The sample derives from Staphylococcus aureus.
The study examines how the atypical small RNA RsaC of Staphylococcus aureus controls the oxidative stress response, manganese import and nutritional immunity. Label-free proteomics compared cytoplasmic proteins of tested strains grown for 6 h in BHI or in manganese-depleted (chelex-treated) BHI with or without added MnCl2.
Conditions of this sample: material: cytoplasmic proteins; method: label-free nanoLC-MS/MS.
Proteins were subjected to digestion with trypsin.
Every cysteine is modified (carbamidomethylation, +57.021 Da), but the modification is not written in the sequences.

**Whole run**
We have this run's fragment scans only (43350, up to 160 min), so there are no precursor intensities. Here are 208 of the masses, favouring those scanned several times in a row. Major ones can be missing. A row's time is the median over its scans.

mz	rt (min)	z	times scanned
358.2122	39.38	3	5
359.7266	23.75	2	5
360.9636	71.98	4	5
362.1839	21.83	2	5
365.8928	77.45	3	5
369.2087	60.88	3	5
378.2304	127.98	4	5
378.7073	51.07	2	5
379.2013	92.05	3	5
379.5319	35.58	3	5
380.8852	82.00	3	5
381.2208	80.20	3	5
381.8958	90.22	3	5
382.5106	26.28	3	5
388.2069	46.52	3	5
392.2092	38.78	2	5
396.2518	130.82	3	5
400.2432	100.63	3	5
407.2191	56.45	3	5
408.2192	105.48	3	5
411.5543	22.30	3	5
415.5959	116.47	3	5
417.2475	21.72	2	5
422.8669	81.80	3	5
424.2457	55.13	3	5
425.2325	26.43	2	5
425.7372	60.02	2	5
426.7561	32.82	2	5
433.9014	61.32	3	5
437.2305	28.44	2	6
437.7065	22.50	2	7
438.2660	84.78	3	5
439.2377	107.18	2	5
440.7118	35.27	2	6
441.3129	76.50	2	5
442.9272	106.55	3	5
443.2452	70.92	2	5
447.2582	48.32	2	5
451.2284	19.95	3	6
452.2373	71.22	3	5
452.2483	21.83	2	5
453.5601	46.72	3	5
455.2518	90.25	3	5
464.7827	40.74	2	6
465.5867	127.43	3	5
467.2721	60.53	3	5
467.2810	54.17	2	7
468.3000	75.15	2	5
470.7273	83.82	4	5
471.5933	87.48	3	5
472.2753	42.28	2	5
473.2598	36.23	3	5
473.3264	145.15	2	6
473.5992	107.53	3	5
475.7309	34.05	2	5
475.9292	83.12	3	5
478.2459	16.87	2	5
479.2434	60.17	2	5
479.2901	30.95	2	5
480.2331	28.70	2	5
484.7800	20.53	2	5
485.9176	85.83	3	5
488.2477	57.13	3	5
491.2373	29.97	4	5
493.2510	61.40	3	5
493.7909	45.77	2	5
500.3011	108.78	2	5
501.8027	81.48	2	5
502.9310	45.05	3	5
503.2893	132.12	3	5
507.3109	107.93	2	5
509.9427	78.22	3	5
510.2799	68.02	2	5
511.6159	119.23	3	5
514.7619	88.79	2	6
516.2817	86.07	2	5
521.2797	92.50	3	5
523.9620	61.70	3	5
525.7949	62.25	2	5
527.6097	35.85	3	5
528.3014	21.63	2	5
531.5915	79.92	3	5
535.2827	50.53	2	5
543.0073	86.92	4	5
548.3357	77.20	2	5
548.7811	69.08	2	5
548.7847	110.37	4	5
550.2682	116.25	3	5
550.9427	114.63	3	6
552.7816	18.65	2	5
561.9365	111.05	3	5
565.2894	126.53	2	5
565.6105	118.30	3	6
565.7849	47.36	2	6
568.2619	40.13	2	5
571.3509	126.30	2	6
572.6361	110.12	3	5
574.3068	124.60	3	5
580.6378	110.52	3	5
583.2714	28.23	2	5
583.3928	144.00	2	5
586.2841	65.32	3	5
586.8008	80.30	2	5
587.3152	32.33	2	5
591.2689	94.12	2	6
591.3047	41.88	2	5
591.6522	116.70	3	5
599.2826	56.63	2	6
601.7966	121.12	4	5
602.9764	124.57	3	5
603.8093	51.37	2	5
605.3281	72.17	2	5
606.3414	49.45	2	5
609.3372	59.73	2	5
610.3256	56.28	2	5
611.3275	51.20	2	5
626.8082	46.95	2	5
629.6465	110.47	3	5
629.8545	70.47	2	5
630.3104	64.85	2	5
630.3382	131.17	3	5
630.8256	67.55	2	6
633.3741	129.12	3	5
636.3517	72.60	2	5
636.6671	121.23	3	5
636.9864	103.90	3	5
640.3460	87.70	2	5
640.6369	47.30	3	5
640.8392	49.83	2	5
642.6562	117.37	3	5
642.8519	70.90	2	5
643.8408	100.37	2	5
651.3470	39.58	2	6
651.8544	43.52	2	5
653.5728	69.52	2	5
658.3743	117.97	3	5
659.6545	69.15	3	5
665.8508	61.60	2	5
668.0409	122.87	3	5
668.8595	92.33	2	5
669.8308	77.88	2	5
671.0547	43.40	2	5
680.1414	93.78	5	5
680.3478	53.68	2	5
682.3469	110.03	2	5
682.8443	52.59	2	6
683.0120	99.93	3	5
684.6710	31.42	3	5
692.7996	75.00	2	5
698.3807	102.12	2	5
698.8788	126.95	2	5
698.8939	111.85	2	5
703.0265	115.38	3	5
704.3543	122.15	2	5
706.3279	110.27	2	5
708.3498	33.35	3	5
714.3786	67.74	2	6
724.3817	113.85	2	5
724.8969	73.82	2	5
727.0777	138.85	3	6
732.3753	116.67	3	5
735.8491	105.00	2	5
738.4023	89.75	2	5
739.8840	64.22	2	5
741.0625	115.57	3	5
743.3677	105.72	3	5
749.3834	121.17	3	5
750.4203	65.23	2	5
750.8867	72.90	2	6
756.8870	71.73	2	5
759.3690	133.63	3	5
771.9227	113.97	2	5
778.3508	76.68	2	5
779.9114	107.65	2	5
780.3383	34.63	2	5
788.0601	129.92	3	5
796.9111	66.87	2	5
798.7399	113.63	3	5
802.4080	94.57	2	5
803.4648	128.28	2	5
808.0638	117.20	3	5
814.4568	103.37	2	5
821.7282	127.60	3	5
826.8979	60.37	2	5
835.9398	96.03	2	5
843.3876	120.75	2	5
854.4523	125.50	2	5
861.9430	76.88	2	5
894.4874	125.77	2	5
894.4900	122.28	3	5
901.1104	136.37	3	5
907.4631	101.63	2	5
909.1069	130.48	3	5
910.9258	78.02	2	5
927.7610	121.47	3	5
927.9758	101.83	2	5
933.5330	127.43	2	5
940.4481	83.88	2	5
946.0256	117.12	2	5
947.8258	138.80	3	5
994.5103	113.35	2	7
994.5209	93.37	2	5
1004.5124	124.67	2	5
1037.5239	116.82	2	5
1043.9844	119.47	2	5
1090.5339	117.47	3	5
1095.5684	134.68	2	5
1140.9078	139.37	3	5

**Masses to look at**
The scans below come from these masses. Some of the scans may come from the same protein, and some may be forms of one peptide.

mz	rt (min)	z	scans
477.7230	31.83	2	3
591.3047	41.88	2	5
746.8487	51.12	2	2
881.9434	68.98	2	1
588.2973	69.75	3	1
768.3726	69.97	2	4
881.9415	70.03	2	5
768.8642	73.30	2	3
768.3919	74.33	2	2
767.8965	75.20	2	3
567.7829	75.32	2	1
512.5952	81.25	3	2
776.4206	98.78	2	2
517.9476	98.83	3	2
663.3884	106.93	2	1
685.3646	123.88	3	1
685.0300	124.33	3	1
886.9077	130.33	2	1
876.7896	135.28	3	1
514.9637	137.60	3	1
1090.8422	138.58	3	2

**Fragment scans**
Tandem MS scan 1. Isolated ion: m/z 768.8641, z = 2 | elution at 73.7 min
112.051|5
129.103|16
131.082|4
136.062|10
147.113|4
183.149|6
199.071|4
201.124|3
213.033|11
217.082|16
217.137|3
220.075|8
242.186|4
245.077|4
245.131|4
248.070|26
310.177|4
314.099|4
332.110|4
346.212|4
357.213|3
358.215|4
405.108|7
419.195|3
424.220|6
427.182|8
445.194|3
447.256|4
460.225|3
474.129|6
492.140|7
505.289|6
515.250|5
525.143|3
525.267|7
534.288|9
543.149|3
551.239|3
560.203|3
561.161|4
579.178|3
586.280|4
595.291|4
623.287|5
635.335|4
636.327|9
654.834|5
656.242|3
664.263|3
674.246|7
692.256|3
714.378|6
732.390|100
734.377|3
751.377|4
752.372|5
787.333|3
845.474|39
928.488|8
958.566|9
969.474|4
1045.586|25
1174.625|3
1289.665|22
Best hit: SCN[+0.9840]ESIIPTSTGAAK (confident)
From: Glyceraldehyde-3-phosphate dehydrogenase 2 (gapA2, P64180)
Peak assignments: y1 at 147.113; y4 at 346.212; y5 at 447.256; y6 at 534.288; y7 at 635.335; y8 at 732.390; y9 at 845.474; y10 at 958.566; y11 at 1045.586; y12 at 1174.625; y13 at 1289.665; b2 at 248.070; b4 at 492.140; b5 at 579.178; b6 at 692.256; y1-H2O at 129.103; y2-NH3 at 201.124; y8-H2O at 714.378; y13-H2O²⁺ at 636.327; b4-H2O at 474.129; b5-H2O at 561.161; b6-H2O at 674.246; b7-H2O at 787.333; a2 at 220.075; a6 at 664.263; int. ES-H2O at 199.071; int. ES at 217.082; int. N[+0.9840]E at 245.077; int. N[+0.9840]ES-H2O at 314.099; int. N[+0.9840]ES at 332.110; int. CN[+0.9840]E at 405.108; int. N[+0.9840]ESI at 445.194; int. PTSTGA at 515.250

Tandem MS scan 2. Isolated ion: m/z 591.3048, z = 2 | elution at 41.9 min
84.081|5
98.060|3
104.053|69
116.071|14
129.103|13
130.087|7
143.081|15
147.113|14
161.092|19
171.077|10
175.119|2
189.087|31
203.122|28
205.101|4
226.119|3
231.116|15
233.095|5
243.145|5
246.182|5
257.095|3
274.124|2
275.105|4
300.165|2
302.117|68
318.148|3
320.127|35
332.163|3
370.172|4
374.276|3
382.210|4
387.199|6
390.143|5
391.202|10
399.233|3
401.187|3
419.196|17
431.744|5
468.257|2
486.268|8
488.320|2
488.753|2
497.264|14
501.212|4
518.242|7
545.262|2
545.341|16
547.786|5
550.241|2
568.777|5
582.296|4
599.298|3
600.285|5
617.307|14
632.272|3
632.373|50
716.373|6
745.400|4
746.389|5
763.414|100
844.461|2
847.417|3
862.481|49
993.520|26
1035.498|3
Best hit: STMVMSGNKVK (confident)
From: Glyceraldehyde-3-phosphate dehydrogenase 2 (gapA2, P64180)
Peak assignments: y1 at 147.113; y2 at 246.182; y3 at 374.276; y4 at 488.320; y5 at 545.341; y6 at 632.373; y7 at 763.414; y7²⁺ at 382.210; y8 at 862.481; y8²⁺ at 431.744; y9 at 993.520; y9²⁺ at 497.264; y10²⁺ at 547.786; b2 at 189.087; b3 at 320.127; b4 at 419.196; b5 at 550.241; b10 at 1035.498; y1-H2O at 129.103; y1-NH3 at 130.087; y7-H2O at 745.400; y7-NH3 at 746.389; y9-NH3²⁺ at 488.753; b2-H2O at 171.077; b3-H2O at 302.117; b4-H2O at 401.187; a2 at 161.092; a4 at 391.202; precursor-H2O²⁺ at 582.296; int. MV-CO at 203.122; int. TM-CO at 205.101; int. MV at 231.116; int. TM at 233.095; int. NK at 243.145; int. GNK at 300.165; int. VMS at 318.148; int. TMV at 332.163; int. SGNK at 387.199; int. MSGN at 390.143; int. GNKV at 399.233; imm. K-NH3 at 84.081; imm. M at 104.053

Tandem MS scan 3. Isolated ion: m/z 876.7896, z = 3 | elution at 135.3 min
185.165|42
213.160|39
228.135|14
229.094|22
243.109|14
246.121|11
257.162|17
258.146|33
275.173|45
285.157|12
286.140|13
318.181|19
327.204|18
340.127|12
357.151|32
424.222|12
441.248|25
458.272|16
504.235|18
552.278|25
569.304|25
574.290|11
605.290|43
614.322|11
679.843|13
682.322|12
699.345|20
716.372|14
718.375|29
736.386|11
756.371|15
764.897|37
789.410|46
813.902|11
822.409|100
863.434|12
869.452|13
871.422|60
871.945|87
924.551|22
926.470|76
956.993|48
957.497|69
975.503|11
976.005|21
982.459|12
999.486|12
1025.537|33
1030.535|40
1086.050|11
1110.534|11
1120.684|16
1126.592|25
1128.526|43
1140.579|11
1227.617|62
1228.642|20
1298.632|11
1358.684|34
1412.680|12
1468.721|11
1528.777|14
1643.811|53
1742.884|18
Best hit: VLNNQFGIVN[+0.9840]GLMTTVHAITNDQK (confident)
From: Glyceraldehyde-3-phosphate dehydrogenase 2 (gapA2, P64180)
Peak assignments: y2 at 275.173; y4 at 504.235; y5 at 605.290; y6 at 718.375; y7 at 789.410; y8 at 926.470; y9 at 1025.537; y10 at 1126.592; y11²⁺ at 614.322; y12 at 1358.684; y12²⁺ at 679.843; y13²⁺ at 736.386; y14 at 1528.777; y14²⁺ at 764.897; y15 at 1643.811; y15²⁺ at 822.409; y16 at 1742.884; y16²⁺ at 871.945; y18²⁺ at 956.993; y19²⁺ at 1030.535; b2 at 213.160; b3 at 327.204; b4 at 441.248; b5 at 569.304; b6 at 716.372; y2-H2O at 257.162; y2-NH3 at 258.146; y15-NH3²⁺ at 813.902; y16-NH3²⁺ at 863.434; y20-NH3²⁺ at 1086.050; b4-NH3 at 424.222; b5-NH3 at 552.278; b6-NH3 at 699.345; b7-NH3 at 756.371; b8-NH3 at 869.452; b11-NH3 at 1140.579; a2 at 185.165; int. LN at 228.135; int. NN at 229.094; int. NQ at 243.109; int. N[+0.9840]GL at 286.140; int. FGI at 318.181; int. NNQ at 357.151; y18²⁺ iso1 at 957.497

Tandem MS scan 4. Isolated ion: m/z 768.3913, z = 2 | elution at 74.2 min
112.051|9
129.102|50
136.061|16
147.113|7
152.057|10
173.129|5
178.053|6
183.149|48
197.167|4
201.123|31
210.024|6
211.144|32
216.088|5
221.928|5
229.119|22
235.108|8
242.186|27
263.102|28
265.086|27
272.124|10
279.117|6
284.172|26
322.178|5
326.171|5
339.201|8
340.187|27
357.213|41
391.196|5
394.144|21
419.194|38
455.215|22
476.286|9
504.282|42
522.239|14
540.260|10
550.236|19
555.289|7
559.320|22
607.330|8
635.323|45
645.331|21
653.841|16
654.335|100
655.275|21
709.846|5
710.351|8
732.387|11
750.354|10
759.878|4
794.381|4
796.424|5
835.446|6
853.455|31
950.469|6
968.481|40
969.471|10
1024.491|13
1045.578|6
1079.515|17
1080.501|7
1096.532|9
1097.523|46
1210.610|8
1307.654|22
Best hit: VEPIEN[+0.9840]GLQVGDHK (confident)
From: Glyceraldehyde-3-phosphate dehydrogenase 2 (gapA2, P64180)
Peak assignments: y1 at 147.113; y2 at 284.172; y5 at 555.289; y7 at 796.424; y8 at 853.455; y9 at 968.481; y10 at 1097.523; y11 at 1210.610; y12 at 1307.654; y12²⁺ at 654.335; b2 at 229.119; b3 at 326.171; y1-H2O at 129.102; y8-H2O at 835.446; y9-H2O at 950.469; y10-H2O at 1079.515; y10-NH3 at 1080.501; y10-H2O²⁺ at 540.260; y12-H2O²⁺ at 645.331; y13-H2O²⁺ at 709.846; a2 at 201.123; precursor-NH3²⁺ at 759.878; int. VGD at 272.124; int. EPI-H2O at 322.178; int. EPI at 340.187; int. PIEN[+0.9840] at 455.215; y13-H2O²⁺ iso1 at 710.351

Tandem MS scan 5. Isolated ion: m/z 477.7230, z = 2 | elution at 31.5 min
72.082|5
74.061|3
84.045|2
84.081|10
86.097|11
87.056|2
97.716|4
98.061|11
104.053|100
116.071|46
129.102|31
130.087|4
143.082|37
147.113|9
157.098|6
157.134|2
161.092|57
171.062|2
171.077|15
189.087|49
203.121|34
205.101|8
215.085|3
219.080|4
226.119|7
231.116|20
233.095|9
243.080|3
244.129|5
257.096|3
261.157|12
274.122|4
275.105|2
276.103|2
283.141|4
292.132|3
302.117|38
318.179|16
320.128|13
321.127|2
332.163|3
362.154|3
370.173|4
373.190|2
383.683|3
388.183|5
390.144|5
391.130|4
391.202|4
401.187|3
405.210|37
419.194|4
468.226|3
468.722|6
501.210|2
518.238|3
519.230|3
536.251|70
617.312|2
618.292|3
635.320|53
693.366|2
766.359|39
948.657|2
Against scan 2, this peptide measures about 227.16 Da lighter. Recurring here: scan 2's b2, b3, b4 and y1. Shifted by that mass: that scan's y4 to 261.157 (y2 here), y5 to 318.179 (y3 here), y6 to 405.210 (y4 here), y7 to 536.251 (y5 here), y8 to 635.320 (y6 here).
Best hit: STMVMSGNK (confident)
From: Glyceraldehyde-3-phosphate dehydrogenase 2 (gapA2, P64180)
Peak assignments: y1 at 147.113; y2 at 261.157; y3 at 318.179; y4 at 405.210; y5 at 536.251; y6 at 635.320; y7 at 766.359; y7²⁺ at 383.683; b2 at 189.087; b3 at 320.128; b4 at 419.194; y1-H2O at 129.102; y1-NH3 at 130.087; y2-NH3 at 244.129; y4-NH3 at 388.183; y5-H2O at 518.238; y6-H2O at 617.312; y6-NH3 at 618.292; b2-H2O at 171.077; b3-H2O at 302.117; b4-H2O at 401.187; a2 at 161.092; a3 at 292.132; a4 at 391.202; precursor-H2O²⁺ at 468.722; int. MV-CO at 203.121; int. TM-CO at 205.101; int. TM-H2O at 215.085; int. MS at 219.080; int. MV at 231.116; int. TM at 233.095; int. MSG at 276.103; int. TMV at 332.163; int. MSGN at 390.144; imm. V at 72.082; imm. T at 74.061; imm. K-NH3 at 84.081; imm. N at 87.056; imm. M at 104.053

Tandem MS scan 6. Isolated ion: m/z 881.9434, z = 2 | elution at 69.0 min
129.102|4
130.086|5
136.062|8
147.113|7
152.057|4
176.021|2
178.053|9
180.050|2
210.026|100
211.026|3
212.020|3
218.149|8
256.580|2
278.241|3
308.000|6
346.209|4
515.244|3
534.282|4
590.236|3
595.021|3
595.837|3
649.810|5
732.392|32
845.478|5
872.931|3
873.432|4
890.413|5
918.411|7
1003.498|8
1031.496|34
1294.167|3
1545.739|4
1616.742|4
Relative to scan 1, the neutral mass is about 226.16 Da heavier. The peaks in common include that scan's y1, y4, y6, y8 and y9. Shifted by that mass: that scan's b6 to 918.411 (b8 here).
Best hit: ARSCNESIIPTSTGAAK (fairly confident)
From: Glyceraldehyde-3-phosphate dehydrogenase 2 (gapA2, P64180)
Peak assignments: y1 at 147.113; y2 at 218.149; y4 at 346.209; y6 at 534.282; y8 at 732.392; y9 at 845.478; b8 at 918.411; b9 at 1031.496; b15 at 1545.739; b16 at 1616.742; y1-H2O at 129.102; y1-NH3 at 130.086; b12-H2O²⁺ at 649.810; a8 at 890.413; a9 at 1003.498; precursor-H2O²⁺ at 872.931; precursor-NH3²⁺ at 873.432; int. PTSTGA at 515.244

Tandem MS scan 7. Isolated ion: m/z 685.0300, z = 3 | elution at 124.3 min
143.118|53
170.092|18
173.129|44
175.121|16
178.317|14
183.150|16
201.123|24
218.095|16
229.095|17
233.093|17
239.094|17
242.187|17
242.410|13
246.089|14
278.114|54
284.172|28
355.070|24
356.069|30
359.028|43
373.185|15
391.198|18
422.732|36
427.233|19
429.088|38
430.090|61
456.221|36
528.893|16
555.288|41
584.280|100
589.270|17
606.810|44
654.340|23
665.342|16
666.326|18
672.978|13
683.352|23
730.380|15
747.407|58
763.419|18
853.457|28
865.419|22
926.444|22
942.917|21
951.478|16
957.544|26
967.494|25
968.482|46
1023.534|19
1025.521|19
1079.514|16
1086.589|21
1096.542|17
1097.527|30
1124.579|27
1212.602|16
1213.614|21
Relative to scan 4, this peptide measures about 517.30 Da heavier. Shared peaks include scan 4's y2, y5 and y8.
Best hit: YNLKVEPIENGLQVGDHK (confident)
From: Glyceraldehyde-3-phosphate dehydrogenase 2 (gapA2, P64180)
Peak assignments: y2 at 284.172; y4 at 456.221; y5 at 555.288; y6 at 683.352; y8 at 853.457; y8²⁺ at 427.233; y9 at 967.494; y10 at 1096.542; b2 at 278.114; b3 at 391.198; b6 at 747.407; b7²⁺ at 422.732; b8 at 957.544; b9 at 1086.589; y6-H2O at 665.342; y6-NH3 at 666.326; y10-NH3 at 1079.514; b3-H2O at 373.185; b6-NH3 at 730.380

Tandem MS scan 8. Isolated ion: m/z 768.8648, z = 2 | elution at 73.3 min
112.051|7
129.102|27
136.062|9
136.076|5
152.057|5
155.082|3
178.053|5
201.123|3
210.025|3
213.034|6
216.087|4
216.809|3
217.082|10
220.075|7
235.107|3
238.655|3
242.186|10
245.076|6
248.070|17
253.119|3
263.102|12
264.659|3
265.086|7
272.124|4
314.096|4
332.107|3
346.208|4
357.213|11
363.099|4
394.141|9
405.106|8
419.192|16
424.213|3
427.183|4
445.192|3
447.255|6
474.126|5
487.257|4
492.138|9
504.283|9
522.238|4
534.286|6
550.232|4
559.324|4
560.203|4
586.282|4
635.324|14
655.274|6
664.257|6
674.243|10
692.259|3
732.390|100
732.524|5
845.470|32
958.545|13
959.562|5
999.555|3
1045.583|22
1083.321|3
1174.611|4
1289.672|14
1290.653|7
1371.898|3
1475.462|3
The same precursor as scan 1 and at about the same time. The peaks in common include scan 1's y6, y7, y8, y9, y10, y11, y12 and y13.
Best hit: SCN[+0.9840]ESIIPTSTGAAK (confident)
From: Glyceraldehyde-3-phosphate dehydrogenase 2 (gapA2, P64180)
Peak assignments: y4 at 346.208; y5 at 447.255; y6 at 534.286; y7 at 635.324; y8 at 732.390; y9 at 845.470; y10 at 958.545; y11 at 1045.583; y12 at 1174.611; y13 at 1289.672; b2 at 248.070; b3 at 363.099; b4 at 492.138; b6 at 692.259; y1-H2O at 129.102; y2-NH3 at 201.123; b4-H2O at 474.126; b6-H2O at 674.243; a2 at 220.075; a6 at 664.257; int. ES at 217.082; int. N[+0.9840]E at 245.076; int. N[+0.9840]ES-H2O at 314.096; int. N[+0.9840]ES at 332.107; int. CN[+0.9840]E at 405.106; int. N[+0.9840]ESI at 445.192

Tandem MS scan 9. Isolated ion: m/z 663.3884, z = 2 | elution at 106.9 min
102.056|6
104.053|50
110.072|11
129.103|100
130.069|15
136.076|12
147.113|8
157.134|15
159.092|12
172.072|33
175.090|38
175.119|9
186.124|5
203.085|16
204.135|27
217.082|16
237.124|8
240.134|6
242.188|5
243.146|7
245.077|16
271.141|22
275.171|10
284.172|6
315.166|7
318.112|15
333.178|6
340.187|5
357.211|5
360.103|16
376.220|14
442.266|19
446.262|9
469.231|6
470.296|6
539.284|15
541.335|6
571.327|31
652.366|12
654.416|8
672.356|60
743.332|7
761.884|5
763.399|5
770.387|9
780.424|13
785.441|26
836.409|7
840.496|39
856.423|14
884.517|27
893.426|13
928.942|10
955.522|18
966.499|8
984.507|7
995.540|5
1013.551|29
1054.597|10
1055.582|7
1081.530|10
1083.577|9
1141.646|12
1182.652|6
Best hit: ALKEVLPELEGK (confident)
From: Glyceraldehyde-3-phosphate dehydrogenase 2 (gapA2, P64180)
Peak assignments: y1 at 147.113; y2 at 204.135; y3 at 333.178; y4 at 446.262; y6 at 672.356; y7 at 785.441; y8 at 884.517; y9 at 1013.551; y10 at 1141.646; y10²⁺ at 571.327; b4 at 442.266; b5 at 541.335; b6 at 654.416; y1-H2O at 129.103; y2-H2O at 186.124; y3-H2O at 315.166; y9-H2O at 995.540; a2 at 157.134; int. LPE at 340.187; int. KEV at 357.211; int. PELE at 469.231; int. LKEV at 470.296; imm. E at 102.056
Probable co-eluting peptide: MADMNNEVVKLSEENHK (3+, m/z 663.31): b2 at 203.085; y2 at 284.172; b3 at 318.112; y6 at 743.332; y8 at 984.507; y9 at 1083.577; y10 at 1182.652

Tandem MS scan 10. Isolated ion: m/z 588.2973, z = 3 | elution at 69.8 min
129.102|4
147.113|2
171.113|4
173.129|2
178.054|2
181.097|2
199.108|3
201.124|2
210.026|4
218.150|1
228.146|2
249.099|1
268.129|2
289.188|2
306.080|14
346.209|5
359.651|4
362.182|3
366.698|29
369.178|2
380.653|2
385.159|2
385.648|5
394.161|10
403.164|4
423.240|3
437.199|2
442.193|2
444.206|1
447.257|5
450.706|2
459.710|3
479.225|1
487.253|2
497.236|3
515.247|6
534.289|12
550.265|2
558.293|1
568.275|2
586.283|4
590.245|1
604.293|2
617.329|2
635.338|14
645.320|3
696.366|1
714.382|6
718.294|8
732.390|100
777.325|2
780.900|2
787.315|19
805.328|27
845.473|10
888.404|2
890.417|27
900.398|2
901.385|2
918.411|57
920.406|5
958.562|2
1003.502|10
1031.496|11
Same neutral mass as scan 6, at another charge. The peaks in common include scan 6's b8, b9, y1, y2, y4, y6, y8 and y9.
Best hit: ARSCNESIIPTSTGAAK (confident)
From: Glyceraldehyde-3-phosphate dehydrogenase 2 (gapA2, P64180)
Peak assignments: y1 at 147.113; y2 at 218.150; y3 at 289.188; y4 at 346.209; y5 at 447.257; y6 at 534.289; y7 at 635.338; y8 at 732.390; y8²⁺ at 366.698; y9 at 845.473; y9²⁺ at 423.240; y10 at 958.562; b2 at 228.146; b6 at 718.294; b6²⁺ at 359.651; b7 at 805.328; b7²⁺ at 403.164; b8 at 918.411; b8²⁺ at 459.710; b9 at 1031.496; y1-H2O at 129.102; y2-NH3 at 201.124; y7-H2O at 617.329; y8-H2O at 714.382; b7-H2O at 787.315; b7-H2O²⁺ at 394.161; b8-H2O at 900.398; b8-NH3 at 901.385; b8-H2O²⁺ at 450.706; a8 at 890.417; a9 at 1003.502; int. PT-CO at 171.113; int. PT-H2O at 181.097; int. PT at 199.108; int. NESI at 444.206; int. PTSTGA at 515.247

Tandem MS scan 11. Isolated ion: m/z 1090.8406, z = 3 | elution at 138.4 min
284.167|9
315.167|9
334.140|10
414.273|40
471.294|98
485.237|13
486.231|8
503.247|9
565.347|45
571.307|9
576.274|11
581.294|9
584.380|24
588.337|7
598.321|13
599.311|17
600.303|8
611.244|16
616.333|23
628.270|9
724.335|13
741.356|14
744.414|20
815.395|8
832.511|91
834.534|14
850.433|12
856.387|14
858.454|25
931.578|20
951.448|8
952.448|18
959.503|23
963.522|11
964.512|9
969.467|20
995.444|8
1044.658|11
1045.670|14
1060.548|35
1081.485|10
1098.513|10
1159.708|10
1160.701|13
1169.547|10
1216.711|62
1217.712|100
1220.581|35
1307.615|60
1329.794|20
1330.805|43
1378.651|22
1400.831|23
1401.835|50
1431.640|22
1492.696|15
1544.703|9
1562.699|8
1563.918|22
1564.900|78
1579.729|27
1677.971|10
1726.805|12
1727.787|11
Best hit: GVNDNQLDIEAFDIFSNASCTTNCIGPVAK (confident)
From: Glyceraldehyde-3-phosphate dehydrogenase 2 (gapA2, P64180)
Peak assignments: y4 at 414.273; y5 at 471.294; y6 at 584.380; y7 at 744.414; y8 at 858.454; y9 at 959.503; y10 at 1060.548; y11 at 1220.581; y12 at 1307.615; y13 at 1378.651; y14 at 1492.696; y15 at 1579.729; y16 at 1726.805; b6 at 628.270; b7 at 741.356; b8 at 856.387; b9 at 969.467; b10 at 1098.513; b11 at 1169.547; b13 at 1431.640; y15-NH3 at 1562.699; b6-NH3 at 611.244; b7-NH3 at 724.335; b9-H2O at 951.448; b9-NH3 at 952.448; b10-NH3 at 1081.485; int. AFD at 334.140
Probable co-eluting peptide: TSISNIYAIGDIVPGLPLAHK (2+, m/z 1090.11): b5 at 503.247; y5 at 565.347; b6 at 616.333; y8 at 832.511; b8 at 850.433; y9 at 931.578; b9 at 963.522; y10 at 1044.658; y12 at 1216.711; y13 at 1329.794; y14 at 1400.831

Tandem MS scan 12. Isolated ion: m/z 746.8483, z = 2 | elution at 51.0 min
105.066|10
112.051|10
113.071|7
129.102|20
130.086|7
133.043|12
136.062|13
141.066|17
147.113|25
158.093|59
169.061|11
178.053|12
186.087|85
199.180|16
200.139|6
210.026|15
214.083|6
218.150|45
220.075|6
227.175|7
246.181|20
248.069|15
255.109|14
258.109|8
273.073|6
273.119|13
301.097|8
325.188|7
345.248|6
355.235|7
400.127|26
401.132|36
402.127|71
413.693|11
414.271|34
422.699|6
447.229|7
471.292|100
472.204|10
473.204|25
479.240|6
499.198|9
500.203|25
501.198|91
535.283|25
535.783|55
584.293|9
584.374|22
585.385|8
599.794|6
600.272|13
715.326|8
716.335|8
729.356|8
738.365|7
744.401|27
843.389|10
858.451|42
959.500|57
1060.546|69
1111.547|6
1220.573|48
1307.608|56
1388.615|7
Relative to scan 11, the neutral mass is about 1777.82 Da lighter. The peaks in common include scan 11's y5, y6, y7, y8, y9, y10, y11 and y12.
Best hit: NASCTTNCIGPVAK (confident)
From: Glyceraldehyde-3-phosphate dehydrogenase 2 (gapA2, P64180)
Peak assignments: y1 at 147.113; y2 at 218.150; y4 at 414.271; y5 at 471.292; y6 at 584.374; y7 at 744.401; y8 at 858.451; y9 at 959.500; y10 at 1060.546; y11 at 1220.573; y12 at 1307.608; b2 at 186.087; b3 at 273.119; y1-H2O at 129.102; y1-NH3 at 130.086; y2-H2O at 200.139; b2-NH3 at 169.061; b3-H2O at 255.109; a2 at 158.093; int. SC-CO at 220.075; int. SC at 248.069; int. GPVA at 325.188; imm. C(cam) at 133.043

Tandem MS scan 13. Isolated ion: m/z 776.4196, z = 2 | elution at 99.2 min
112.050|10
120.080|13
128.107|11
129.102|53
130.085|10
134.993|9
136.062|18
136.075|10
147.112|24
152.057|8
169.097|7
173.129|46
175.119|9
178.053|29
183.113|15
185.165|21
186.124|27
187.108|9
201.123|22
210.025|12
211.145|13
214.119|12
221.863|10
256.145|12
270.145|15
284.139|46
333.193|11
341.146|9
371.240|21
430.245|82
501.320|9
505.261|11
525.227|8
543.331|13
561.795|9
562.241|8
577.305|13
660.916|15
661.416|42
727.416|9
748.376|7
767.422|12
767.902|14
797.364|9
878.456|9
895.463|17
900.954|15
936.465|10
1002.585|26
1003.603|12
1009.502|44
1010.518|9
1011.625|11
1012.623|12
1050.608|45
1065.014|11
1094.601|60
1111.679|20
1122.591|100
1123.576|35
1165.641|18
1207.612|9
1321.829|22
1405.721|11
Best hit: LVADRNPENLPWK (confident)
From: Glyceraldehyde-3-phosphate dehydrogenase 2 (gapA2, P64180)
Peak assignments: y1 at 147.112; y2 at 333.193; y3 at 430.245; y4 at 543.331; y9²⁺ at 577.305; b8 at 895.463; b9 at 1009.502; b9²⁺ at 505.261; b10 at 1122.591; b10²⁺ at 561.795; b12 at 1405.721; y1-H2O at 129.102; y1-NH3 at 130.085; a2 at 185.165; a10 at 1094.601; precursor-H2O²⁺ at 767.422; precursor-NH3²⁺ at 767.902; int. NPE at 341.146

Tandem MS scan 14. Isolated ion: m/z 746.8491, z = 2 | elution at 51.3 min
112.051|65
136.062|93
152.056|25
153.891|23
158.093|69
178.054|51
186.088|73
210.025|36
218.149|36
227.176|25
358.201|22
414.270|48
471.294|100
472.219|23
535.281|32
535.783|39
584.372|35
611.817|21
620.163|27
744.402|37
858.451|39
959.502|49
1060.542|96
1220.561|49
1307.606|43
Same precursor as scan 12 and at about the same time. Recurring here: that scan's y5, y6, y7, y8, y9, y10, y11 and y12.
Best hit: NASCTTNCIGPVAK (confident)
From: Glyceraldehyde-3-phosphate dehydrogenase 2 (gapA2, P64180)
Peak assignments: y2 at 218.149; y4 at 414.270; y5 at 471.294; y6 at 584.372; y7 at 744.402; y8 at 858.451; y9 at 959.502; y10 at 1060.542; y11 at 1220.561; y12 at 1307.606; b2 at 186.088; a2 at 158.093

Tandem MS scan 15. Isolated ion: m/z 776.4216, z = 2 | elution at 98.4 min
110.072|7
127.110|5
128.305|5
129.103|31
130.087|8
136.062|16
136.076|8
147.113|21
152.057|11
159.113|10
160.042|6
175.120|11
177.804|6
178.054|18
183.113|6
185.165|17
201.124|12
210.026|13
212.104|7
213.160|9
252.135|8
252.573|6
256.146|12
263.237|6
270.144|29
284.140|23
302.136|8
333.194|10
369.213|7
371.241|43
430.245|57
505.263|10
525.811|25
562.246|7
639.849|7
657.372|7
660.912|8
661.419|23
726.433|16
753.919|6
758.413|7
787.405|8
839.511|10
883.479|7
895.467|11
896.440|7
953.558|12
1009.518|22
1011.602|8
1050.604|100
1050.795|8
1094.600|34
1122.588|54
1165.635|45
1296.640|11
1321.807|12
Same precursor as scan 13. The peaks in common include scan 13's b8, b9, b9²⁺, b10, y1, y2 and y3.
Best hit: LVADRNPENLPWK (fairly confident)
From: Glyceraldehyde-3-phosphate dehydrogenase 2 (gapA2, P64180)
Peak assignments: y1 at 147.113; y2 at 333.194; y3 at 430.245; y5 at 657.372; y7 at 883.479; b2 at 213.160; b8 at 895.467; b9 at 1009.518; b9²⁺ at 505.263; b10 at 1122.588; y1-H2O at 129.103; y1-NH3 at 130.087; a2 at 185.165; a10 at 1094.600
Probable co-eluting peptide: LSSVDPNLQNIPVR (2+, m/z 776.43): y1 at 175.120; b2 at 201.124; y3 at 371.241; y6 at 726.433; y7 at 839.511; y8 at 953.558; y9 at 1050.604; y10 at 1165.635

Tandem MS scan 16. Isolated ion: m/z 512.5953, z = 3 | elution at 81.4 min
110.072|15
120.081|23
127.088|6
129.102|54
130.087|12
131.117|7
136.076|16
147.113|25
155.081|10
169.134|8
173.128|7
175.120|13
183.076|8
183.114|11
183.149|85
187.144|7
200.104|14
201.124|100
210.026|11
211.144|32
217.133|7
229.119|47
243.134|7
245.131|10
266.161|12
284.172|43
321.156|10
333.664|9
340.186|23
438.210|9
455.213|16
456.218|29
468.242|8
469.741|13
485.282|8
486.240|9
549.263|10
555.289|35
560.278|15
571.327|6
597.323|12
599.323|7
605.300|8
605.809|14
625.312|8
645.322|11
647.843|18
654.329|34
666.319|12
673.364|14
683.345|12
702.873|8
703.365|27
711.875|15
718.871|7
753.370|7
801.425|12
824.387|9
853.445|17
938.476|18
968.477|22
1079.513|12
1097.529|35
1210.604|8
The same neutral mass as scan 4, at another charge, but 7 min later. The peaks in common include scan 4's b2, y1, y2, y5, y9, y10, y11 and y12²⁺.
Best hit: VEPIEN[+0.9840]GLQVGDHK (confident)
From: Glyceraldehyde-3-phosphate dehydrogenase 2 (gapA2, P64180)
Peak assignments: y1 at 147.113; y2 at 284.172; y3²⁺ at 200.104; y4 at 456.218; y5 at 555.289; y6 at 683.345; y9 at 968.477; y10 at 1097.529; y10²⁺ at 549.263; y11 at 1210.604; y11²⁺ at 605.809; y12²⁺ at 654.329; b2 at 229.119; b8 at 853.445; y1-H2O at 129.102; y1-NH3 at 130.087; y2-H2O at 266.161; y4-H2O at 438.210; y6-NH3 at 666.319; y6-NH3²⁺ at 333.664; y10-H2O at 1079.513; y12-H2O²⁺ at 645.322; a2 at 201.124; int. PI-CO at 183.149; int. PI at 211.144; int. IE at 243.134; int. EPI at 340.186; int. PIEN[+0.9840] at 455.213; imm. H at 110.072

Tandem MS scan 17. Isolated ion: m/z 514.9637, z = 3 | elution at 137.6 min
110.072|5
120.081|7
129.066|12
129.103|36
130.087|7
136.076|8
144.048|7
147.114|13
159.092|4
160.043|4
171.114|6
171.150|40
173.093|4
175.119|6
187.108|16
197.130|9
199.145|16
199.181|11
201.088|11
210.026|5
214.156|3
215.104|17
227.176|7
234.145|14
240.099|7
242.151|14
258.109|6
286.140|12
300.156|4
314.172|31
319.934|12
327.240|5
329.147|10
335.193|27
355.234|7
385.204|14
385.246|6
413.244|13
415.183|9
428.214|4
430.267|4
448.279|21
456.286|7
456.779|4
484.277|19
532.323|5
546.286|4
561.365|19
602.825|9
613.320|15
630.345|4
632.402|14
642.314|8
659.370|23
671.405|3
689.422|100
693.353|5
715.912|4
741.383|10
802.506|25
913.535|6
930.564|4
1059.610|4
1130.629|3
Best hit: VVDVAEQIGALLTSK (confident)
From: Glyceraldehyde-3-phosphate dehydrogenase 2 (gapA2, P64180)
Peak assignments: y1 at 147.114; y2 at 234.145; y3 at 335.193; y4 at 448.279; y5 at 561.365; y6 at 632.402; y7 at 689.422; y8 at 802.506; y9 at 930.564; y10 at 1059.610; b2 at 199.145; b3 at 314.172; b4 at 413.244; b5 at 484.277; b6 at 613.320; b7 at 741.383; y1-H2O at 129.103; y1-NH3 at 130.087; y3-H2O²⁺ at 159.092; y4-H2O at 430.267; y7-H2O at 671.405; y9-NH3 at 913.535; y9-H2O²⁺ at 456.779; a2 at 171.150; a4 at 385.246; a5 at 456.286; int. GA at 129.066; int. VA at 171.114; int. AE-CO at 173.093; int. VD-CO at 187.108; int. LL-CO at 199.181; int. AE at 201.088; int. QI-CO at 214.156; int. VD at 215.104; int. LL at 227.176; int. EQ-H2O at 240.099; int. QI at 242.151; int. EQ at 258.109; int. DVA at 286.140; int. VAE at 300.156; int. AEQ at 329.147; int. IGAL at 355.234; int. DVAE at 415.183; int. VAEQ at 428.214

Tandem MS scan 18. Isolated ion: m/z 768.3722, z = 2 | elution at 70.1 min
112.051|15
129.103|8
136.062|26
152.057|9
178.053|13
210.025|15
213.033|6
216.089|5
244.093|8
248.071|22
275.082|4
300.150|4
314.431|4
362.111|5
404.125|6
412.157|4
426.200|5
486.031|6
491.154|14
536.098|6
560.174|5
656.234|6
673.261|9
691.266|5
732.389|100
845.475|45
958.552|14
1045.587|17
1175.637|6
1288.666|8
Relative to scan 1, this peptide measures about 0.98 Da lighter. The peaks in common include that scan's b2, y8, y9, y10 and y11. Shifted by that mass: that scan's b4 to 491.154, b6 to 691.266, y13 to 1288.666.
Best hit: SCNESIIPTSTGAAK (fairly confident)
From: Glyceraldehyde-3-phosphate dehydrogenase 2 (gapA2, P64180)
Peak assignments: y8 at 732.389; y9 at 845.475; y10 at 958.552; y11 at 1045.587; y13 at 1288.666; b2 at 248.071; b3 at 362.111; b4 at 491.154; b6 at 691.266; y1-H2O at 129.103; b5-H2O at 560.174; b6-H2O at 673.261; int. NE at 244.093; int. CN at 275.082; int. CNE at 404.125

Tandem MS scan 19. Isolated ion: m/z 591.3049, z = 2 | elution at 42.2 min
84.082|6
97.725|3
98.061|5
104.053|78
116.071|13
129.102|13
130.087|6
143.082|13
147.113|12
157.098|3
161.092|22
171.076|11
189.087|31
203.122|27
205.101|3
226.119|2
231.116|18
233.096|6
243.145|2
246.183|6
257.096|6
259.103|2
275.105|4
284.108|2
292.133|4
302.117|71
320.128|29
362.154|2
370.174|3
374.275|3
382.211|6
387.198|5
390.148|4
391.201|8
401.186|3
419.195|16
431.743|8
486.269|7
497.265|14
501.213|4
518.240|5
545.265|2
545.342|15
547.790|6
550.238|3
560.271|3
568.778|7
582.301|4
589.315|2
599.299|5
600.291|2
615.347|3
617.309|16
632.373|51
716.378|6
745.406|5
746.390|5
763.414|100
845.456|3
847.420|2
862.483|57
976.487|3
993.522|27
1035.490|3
The same precursor as scan 2 and at about the same time. Recurring here: that scan's y6, y7, y7²⁺, y8, y8²⁺, y9, y9²⁺ and y10²⁺.
Best hit: STMVMSGNKVK (confident)
From: Glyceraldehyde-3-phosphate dehydrogenase 2 (gapA2, P64180)
Peak assignments: y1 at 147.113; y2 at 246.183; y3 at 374.275; y5 at 545.342; y6 at 632.373; y7 at 763.414; y7²⁺ at 382.211; y8 at 862.483; y8²⁺ at 431.743; y9 at 993.522; y9²⁺ at 497.265; y10²⁺ at 547.790; b2 at 189.087; b3 at 320.128; b4 at 419.195; b5 at 550.238; b10 at 1035.490; y1-H2O at 129.102; y1-NH3 at 130.087; y6-NH3 at 615.347; y7-H2O at 745.406; y7-NH3 at 746.390; y8-NH3 at 845.456; y9-NH3 at 976.487; b2-H2O at 171.076; b3-H2O at 302.117; b4-H2O at 401.186; a2 at 161.092; a3 at 292.133; a4 at 391.201; precursor-H2O²⁺ at 582.301; int. MV-CO at 203.122; int. TM-CO at 205.101; int. MV at 231.116; int. TM at 233.096; int. NK at 243.145; int. SGN at 259.103; int. MVM at 362.154; int. SGNK at 387.198; int. MSGN at 390.148; imm. K-NH3 at 84.082; imm. M at 104.053

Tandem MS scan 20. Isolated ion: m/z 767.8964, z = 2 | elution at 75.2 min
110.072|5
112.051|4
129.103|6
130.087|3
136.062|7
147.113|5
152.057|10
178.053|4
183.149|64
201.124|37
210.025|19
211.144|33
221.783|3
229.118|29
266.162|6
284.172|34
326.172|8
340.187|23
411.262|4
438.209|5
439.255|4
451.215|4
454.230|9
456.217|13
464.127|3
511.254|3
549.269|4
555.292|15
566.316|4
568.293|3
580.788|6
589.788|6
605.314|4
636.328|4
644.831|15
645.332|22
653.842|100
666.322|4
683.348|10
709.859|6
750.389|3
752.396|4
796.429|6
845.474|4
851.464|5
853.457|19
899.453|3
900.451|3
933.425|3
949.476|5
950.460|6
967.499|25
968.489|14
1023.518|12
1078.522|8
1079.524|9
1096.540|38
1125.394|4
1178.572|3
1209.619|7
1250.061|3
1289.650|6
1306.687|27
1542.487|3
Compared with scan 16, this peptide measures about 0.99 Da lighter. Recurring here: scan 16's b2, y1, y2, y4, y5 and y6. Moved by the same mass, divided by the ion's charge: scan 16's y9 to 967.499, y10 to 1096.540, y11 to 1209.619, y11²⁺ to 605.314, y12²⁺ to 653.842.
Best hit: VEPIENGLQVGDHK (confident)
From: Glyceraldehyde-3-phosphate dehydrogenase 2 (gapA2, P64180)
Peak assignments: y1 at 147.113; y2 at 284.172; y4 at 456.217; y5 at 555.292; y6 at 683.348; y7 at 796.429; y8 at 853.457; y9 at 967.499; y10 at 1096.540; y11 at 1209.619; y11²⁺ at 605.314; y12 at 1306.687; y12²⁺ at 653.842; b2 at 229.118; b3 at 326.172; b4 at 439.255; b5 at 568.293; y1-H2O at 129.103; y1-NH3 at 130.087; y2-H2O at 266.162; y4-H2O at 438.209; y6-NH3 at 666.322; y9-H2O at 949.476; y9-NH3 at 950.460; y10-H2O at 1078.522; y10-NH3 at 1079.524; y12-NH3 at 1289.650; y12-H2O²⁺ at 644.831; y12-NH3²⁺ at 645.332; y13-NH3²⁺ at 709.859; a2 at 201.124; a4 at 411.262; int. PI-CO at 183.149; int. PI at 211.144; int. EPI at 340.187; int. PIEN at 454.230; int. PIENG at 511.254; imm. H at 110.072

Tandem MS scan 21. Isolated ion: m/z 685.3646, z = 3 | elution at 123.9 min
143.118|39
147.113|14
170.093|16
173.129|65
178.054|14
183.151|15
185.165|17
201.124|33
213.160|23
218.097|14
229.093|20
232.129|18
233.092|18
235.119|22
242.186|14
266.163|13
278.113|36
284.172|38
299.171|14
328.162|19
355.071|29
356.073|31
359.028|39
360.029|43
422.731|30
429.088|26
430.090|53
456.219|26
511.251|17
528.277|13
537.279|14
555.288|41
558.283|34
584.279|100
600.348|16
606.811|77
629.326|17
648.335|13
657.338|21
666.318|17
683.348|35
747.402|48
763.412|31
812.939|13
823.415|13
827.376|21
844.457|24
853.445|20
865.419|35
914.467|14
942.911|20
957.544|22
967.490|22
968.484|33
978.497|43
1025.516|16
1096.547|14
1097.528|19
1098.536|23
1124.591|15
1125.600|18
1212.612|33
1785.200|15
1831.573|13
Best hit: YNLKVEPIENGLQVGDHK with an M+1 precursor (confident)
From: Glyceraldehyde-3-phosphate dehydrogenase 2 (gapA2, P64180)
Peak assignments: y1 at 147.113; y2 at 284.172; y4 at 456.219; y5 at 555.288; y6 at 683.348; y8 at 853.445; y9 at 967.490; y10 at 1096.547; b2 at 278.113; b6 at 747.402; b7 at 844.457; b7²⁺ at 422.731; b8 at 957.544; b11²⁺ at 629.326; y2-H2O at 266.163; y5-H2O at 537.279; y6-NH3 at 666.318; b5-H2O at 600.348; int. GLQ at 299.171; int. PIENG at 511.251; y9 iso1 at 968.484

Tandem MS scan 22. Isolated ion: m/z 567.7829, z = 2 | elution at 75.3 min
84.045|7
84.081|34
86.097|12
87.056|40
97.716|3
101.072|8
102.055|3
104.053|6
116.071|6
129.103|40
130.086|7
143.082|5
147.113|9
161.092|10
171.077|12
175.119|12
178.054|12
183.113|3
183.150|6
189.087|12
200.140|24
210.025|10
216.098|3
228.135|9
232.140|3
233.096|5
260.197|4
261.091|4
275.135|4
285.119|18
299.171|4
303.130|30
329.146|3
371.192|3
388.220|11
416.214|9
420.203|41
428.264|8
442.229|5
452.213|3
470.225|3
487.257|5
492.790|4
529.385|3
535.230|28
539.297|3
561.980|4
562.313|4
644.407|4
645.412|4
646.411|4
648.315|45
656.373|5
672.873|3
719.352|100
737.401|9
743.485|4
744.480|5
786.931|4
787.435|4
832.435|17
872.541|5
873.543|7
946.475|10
Best hit: STNIAIN[+0.9840]GMGR (confident)
From: Glyceraldehyde-3-phosphate dehydrogenase 2 (gapA2, P64180)
Peak assignments: y1 at 175.119; y2 at 232.140; y4 at 420.203; y5 at 535.230; y6 at 648.315; y7 at 719.352; y8 at 832.435; y9 at 946.475; b2 at 189.087; b3 at 303.130; b4 at 416.214; b5 at 487.257; b2-H2O at 171.077; b3-H2O at 285.119; b5-NH3 at 470.225; a2 at 161.092; a3 at 275.135; a4 at 388.220; int. NI-CO at 200.140; int. TN at 216.098; int. NI at 228.135; int. NIA at 299.171; imm. L/I at 86.097; imm. N at 87.056; imm. M at 104.053

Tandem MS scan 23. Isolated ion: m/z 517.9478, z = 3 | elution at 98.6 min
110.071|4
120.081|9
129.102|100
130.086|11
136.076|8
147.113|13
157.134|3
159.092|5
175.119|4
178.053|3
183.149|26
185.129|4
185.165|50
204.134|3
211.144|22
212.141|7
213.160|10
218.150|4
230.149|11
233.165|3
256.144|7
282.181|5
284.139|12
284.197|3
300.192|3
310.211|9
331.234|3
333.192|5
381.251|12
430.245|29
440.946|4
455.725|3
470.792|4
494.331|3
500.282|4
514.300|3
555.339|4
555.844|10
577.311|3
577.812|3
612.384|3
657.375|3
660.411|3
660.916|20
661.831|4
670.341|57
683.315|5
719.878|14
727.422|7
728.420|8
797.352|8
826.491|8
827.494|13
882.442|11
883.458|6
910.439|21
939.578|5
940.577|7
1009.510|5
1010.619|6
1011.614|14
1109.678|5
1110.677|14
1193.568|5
Same neutral mass as scan 13, at another charge. The peaks in common include scan 13's b9, y1, y2, y3 and y9²⁺.
Best hit: LVADRNPENLPWK (confident)
From: Glyceraldehyde-3-phosphate dehydrogenase 2 (gapA2, P64180)
Peak assignments: y1 at 147.113; y2 at 333.192; y3 at 430.245; y5 at 657.375; y7 at 883.458; y9²⁺ at 577.311; y11²⁺ at 670.341; y12²⁺ at 719.878; b2 at 213.160; b3 at 284.197; b9 at 1009.510; y1-H2O at 129.102; y1-NH3 at 130.086; y11-NH3²⁺ at 661.831; a2 at 185.165; imm. W at 159.092; y9²⁺ iso1 at 577.812
Probable co-eluting peptide: TKPIVAIVGRPNVGK (3+, m/z 516.99): y2 at 204.134; b2 at 230.149; y5 at 514.300; y7 at 727.422; y8 at 826.491; y9 at 939.578; y11 at 1109.678

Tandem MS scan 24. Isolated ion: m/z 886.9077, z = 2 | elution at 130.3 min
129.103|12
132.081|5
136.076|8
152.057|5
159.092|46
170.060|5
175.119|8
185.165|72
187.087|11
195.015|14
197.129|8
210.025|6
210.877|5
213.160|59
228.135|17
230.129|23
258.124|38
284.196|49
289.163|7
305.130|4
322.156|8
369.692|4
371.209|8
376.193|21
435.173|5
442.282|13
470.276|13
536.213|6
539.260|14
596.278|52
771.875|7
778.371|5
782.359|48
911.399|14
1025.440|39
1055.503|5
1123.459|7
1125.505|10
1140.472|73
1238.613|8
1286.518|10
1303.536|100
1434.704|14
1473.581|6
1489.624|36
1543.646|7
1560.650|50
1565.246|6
Best hit: VIAWYDNEWGYSNR (confident)
From: Glyceraldehyde-3-phosphate dehydrogenase 2 (gapA2, P64180)
Peak assignments: y1 at 175.119; y2 at 289.163; y3 at 376.193; y4 at 539.260; y5 at 596.278; y6 at 782.359; y7 at 911.399; y8 at 1025.440; y9 at 1140.472; y10 at 1303.536; y11 at 1489.624; y12 at 1560.650; b2 at 213.160; b3 at 284.196; b4 at 470.276; y9-NH3 at 1123.459; y10-NH3 at 1286.518; a2 at 185.165; a4 at 442.282; int. AW-CO at 230.129; int. AW at 258.124; int. IAW at 371.209; int. AWYD at 536.213; imm. Y at 136.076; imm. W at 159.092

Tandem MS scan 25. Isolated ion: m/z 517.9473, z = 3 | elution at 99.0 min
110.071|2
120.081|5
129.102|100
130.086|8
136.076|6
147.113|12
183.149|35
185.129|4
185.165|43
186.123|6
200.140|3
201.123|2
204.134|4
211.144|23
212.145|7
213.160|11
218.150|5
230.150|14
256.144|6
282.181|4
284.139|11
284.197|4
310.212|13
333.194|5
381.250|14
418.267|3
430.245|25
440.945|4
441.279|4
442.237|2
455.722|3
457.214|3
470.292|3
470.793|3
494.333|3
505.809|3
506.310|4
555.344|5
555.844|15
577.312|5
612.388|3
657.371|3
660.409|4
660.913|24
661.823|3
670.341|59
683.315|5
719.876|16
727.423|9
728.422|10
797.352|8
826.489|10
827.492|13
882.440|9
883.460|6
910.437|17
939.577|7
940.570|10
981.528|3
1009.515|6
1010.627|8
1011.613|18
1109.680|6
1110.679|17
Same precursor as scan 23 and at about the same time. Shared peaks include that scan's y1, y2, y3, y5, y7, y9²⁺, y11²⁺ and y12²⁺.
Best hit: LVADRNPENLPWK (confident)
From: Glyceraldehyde-3-phosphate dehydrogenase 2 (gapA2, P64180)
Peak assignments: y1 at 147.113; y2 at 333.194; y3 at 430.245; y5 at 657.371; y7 at 883.460; y7²⁺ at 442.237; y9²⁺ at 577.312; y11²⁺ at 670.341; y12²⁺ at 719.876; b2 at 213.160; b3 at 284.197; b9 at 1009.515; y1-H2O at 129.102; y1-NH3 at 130.086; y11-NH3²⁺ at 661.823; a2 at 185.165; int. ADRN at 457.214
Probable co-eluting peptide: TKPIVAIVGRPNVGK (3+, m/z 516.99): y2 at 204.134; b2 at 230.150; y7 at 727.423; y8 at 826.489; y9 at 939.577; y11 at 1109.680

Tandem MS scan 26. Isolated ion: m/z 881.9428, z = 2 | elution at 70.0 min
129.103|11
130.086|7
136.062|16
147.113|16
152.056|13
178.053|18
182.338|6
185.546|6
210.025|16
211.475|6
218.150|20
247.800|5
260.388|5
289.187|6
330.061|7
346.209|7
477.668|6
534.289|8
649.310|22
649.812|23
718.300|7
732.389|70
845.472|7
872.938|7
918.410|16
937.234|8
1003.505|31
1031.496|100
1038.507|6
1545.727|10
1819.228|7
The same neutral mass as scan 10, at another charge and at about the same time. The peaks in common include scan 10's b9, y1, y2, y3, y4, y6, y8 and y9.
Best hit: ARSCNESIIPTSTGAAK (confident)
From: Glyceraldehyde-3-phosphate dehydrogenase 2 (gapA2, P64180)
Peak assignments: y1 at 147.113; y2 at 218.150; y3 at 289.187; y4 at 346.209; y6 at 534.289; y8 at 732.389; y9 at 845.472; b6 at 718.300; b8 at 918.410; b9 at 1031.496; b15 at 1545.727; y1-H2O at 129.103; y1-NH3 at 130.086; b12-H2O²⁺ at 649.812; a9 at 1003.505; precursor-H2O²⁺ at 872.938

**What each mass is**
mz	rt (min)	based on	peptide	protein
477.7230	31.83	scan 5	STMVMSGNK	gapA2
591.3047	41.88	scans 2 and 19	STMVMSGNKVK	gapA2
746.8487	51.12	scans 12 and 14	NASCTTNCIGPVAK	gapA2
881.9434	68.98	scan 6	ARSCNESIIPTSTGAAK	gapA2
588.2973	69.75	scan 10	ARSCNESIIPTSTGAAK	gapA2
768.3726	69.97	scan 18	SCNESIIPTSTGAAK	gapA2
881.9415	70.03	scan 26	ARSCNESIIPTSTGAAK	gapA2
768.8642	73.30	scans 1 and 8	SCN[+0.9840]ESIIPTSTGAAK	gapA2
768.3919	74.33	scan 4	VEPIEN[+0.9840]GLQVGDHK	gapA2
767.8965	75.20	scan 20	VEPIENGLQVGDHK	gapA2
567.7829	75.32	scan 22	STNIAIN[+0.9840]GMGR	gapA2
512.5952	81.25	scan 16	VEPIEN[+0.9840]GLQVGDHK	gapA2
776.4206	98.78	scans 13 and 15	LVADRNPENLPWK	gapA2
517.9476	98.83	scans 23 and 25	LVADRNPENLPWK	gapA2
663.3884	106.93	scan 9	ALKEVLPELEGK	gapA2
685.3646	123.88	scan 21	YNLKVEPIENGLQVGDHK with an M+1 precursor	gapA2
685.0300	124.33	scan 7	YNLKVEPIENGLQVGDHK	gapA2
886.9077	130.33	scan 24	VIAWYDNEWGYSNR	gapA2
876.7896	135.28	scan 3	VLNNQFGIVN[+0.9840]GLMTTVHAITNDQK	gapA2
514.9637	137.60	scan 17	VVDVAEQIGALLTSK	gapA2
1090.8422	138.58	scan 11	GVNDNQLDIEAFDIFSNASCTTNCIGPVAK	gapA2

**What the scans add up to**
- Scans 1, 2, 3, 4, 5, 6, 7, 8, 9, 10, 11, 12, 13, 14, 15, 16, 17, 18, 19, 20, 21, 22, 23, 24, 25 and 26: 14 peptides of Glyceraldehyde-3-phosphate dehydrogenase 2 (gapA2, P64180). These scans cover residues 2-12, 54-71, 74-86, 134-187, 199-227 and 296-335 of its 341 residues.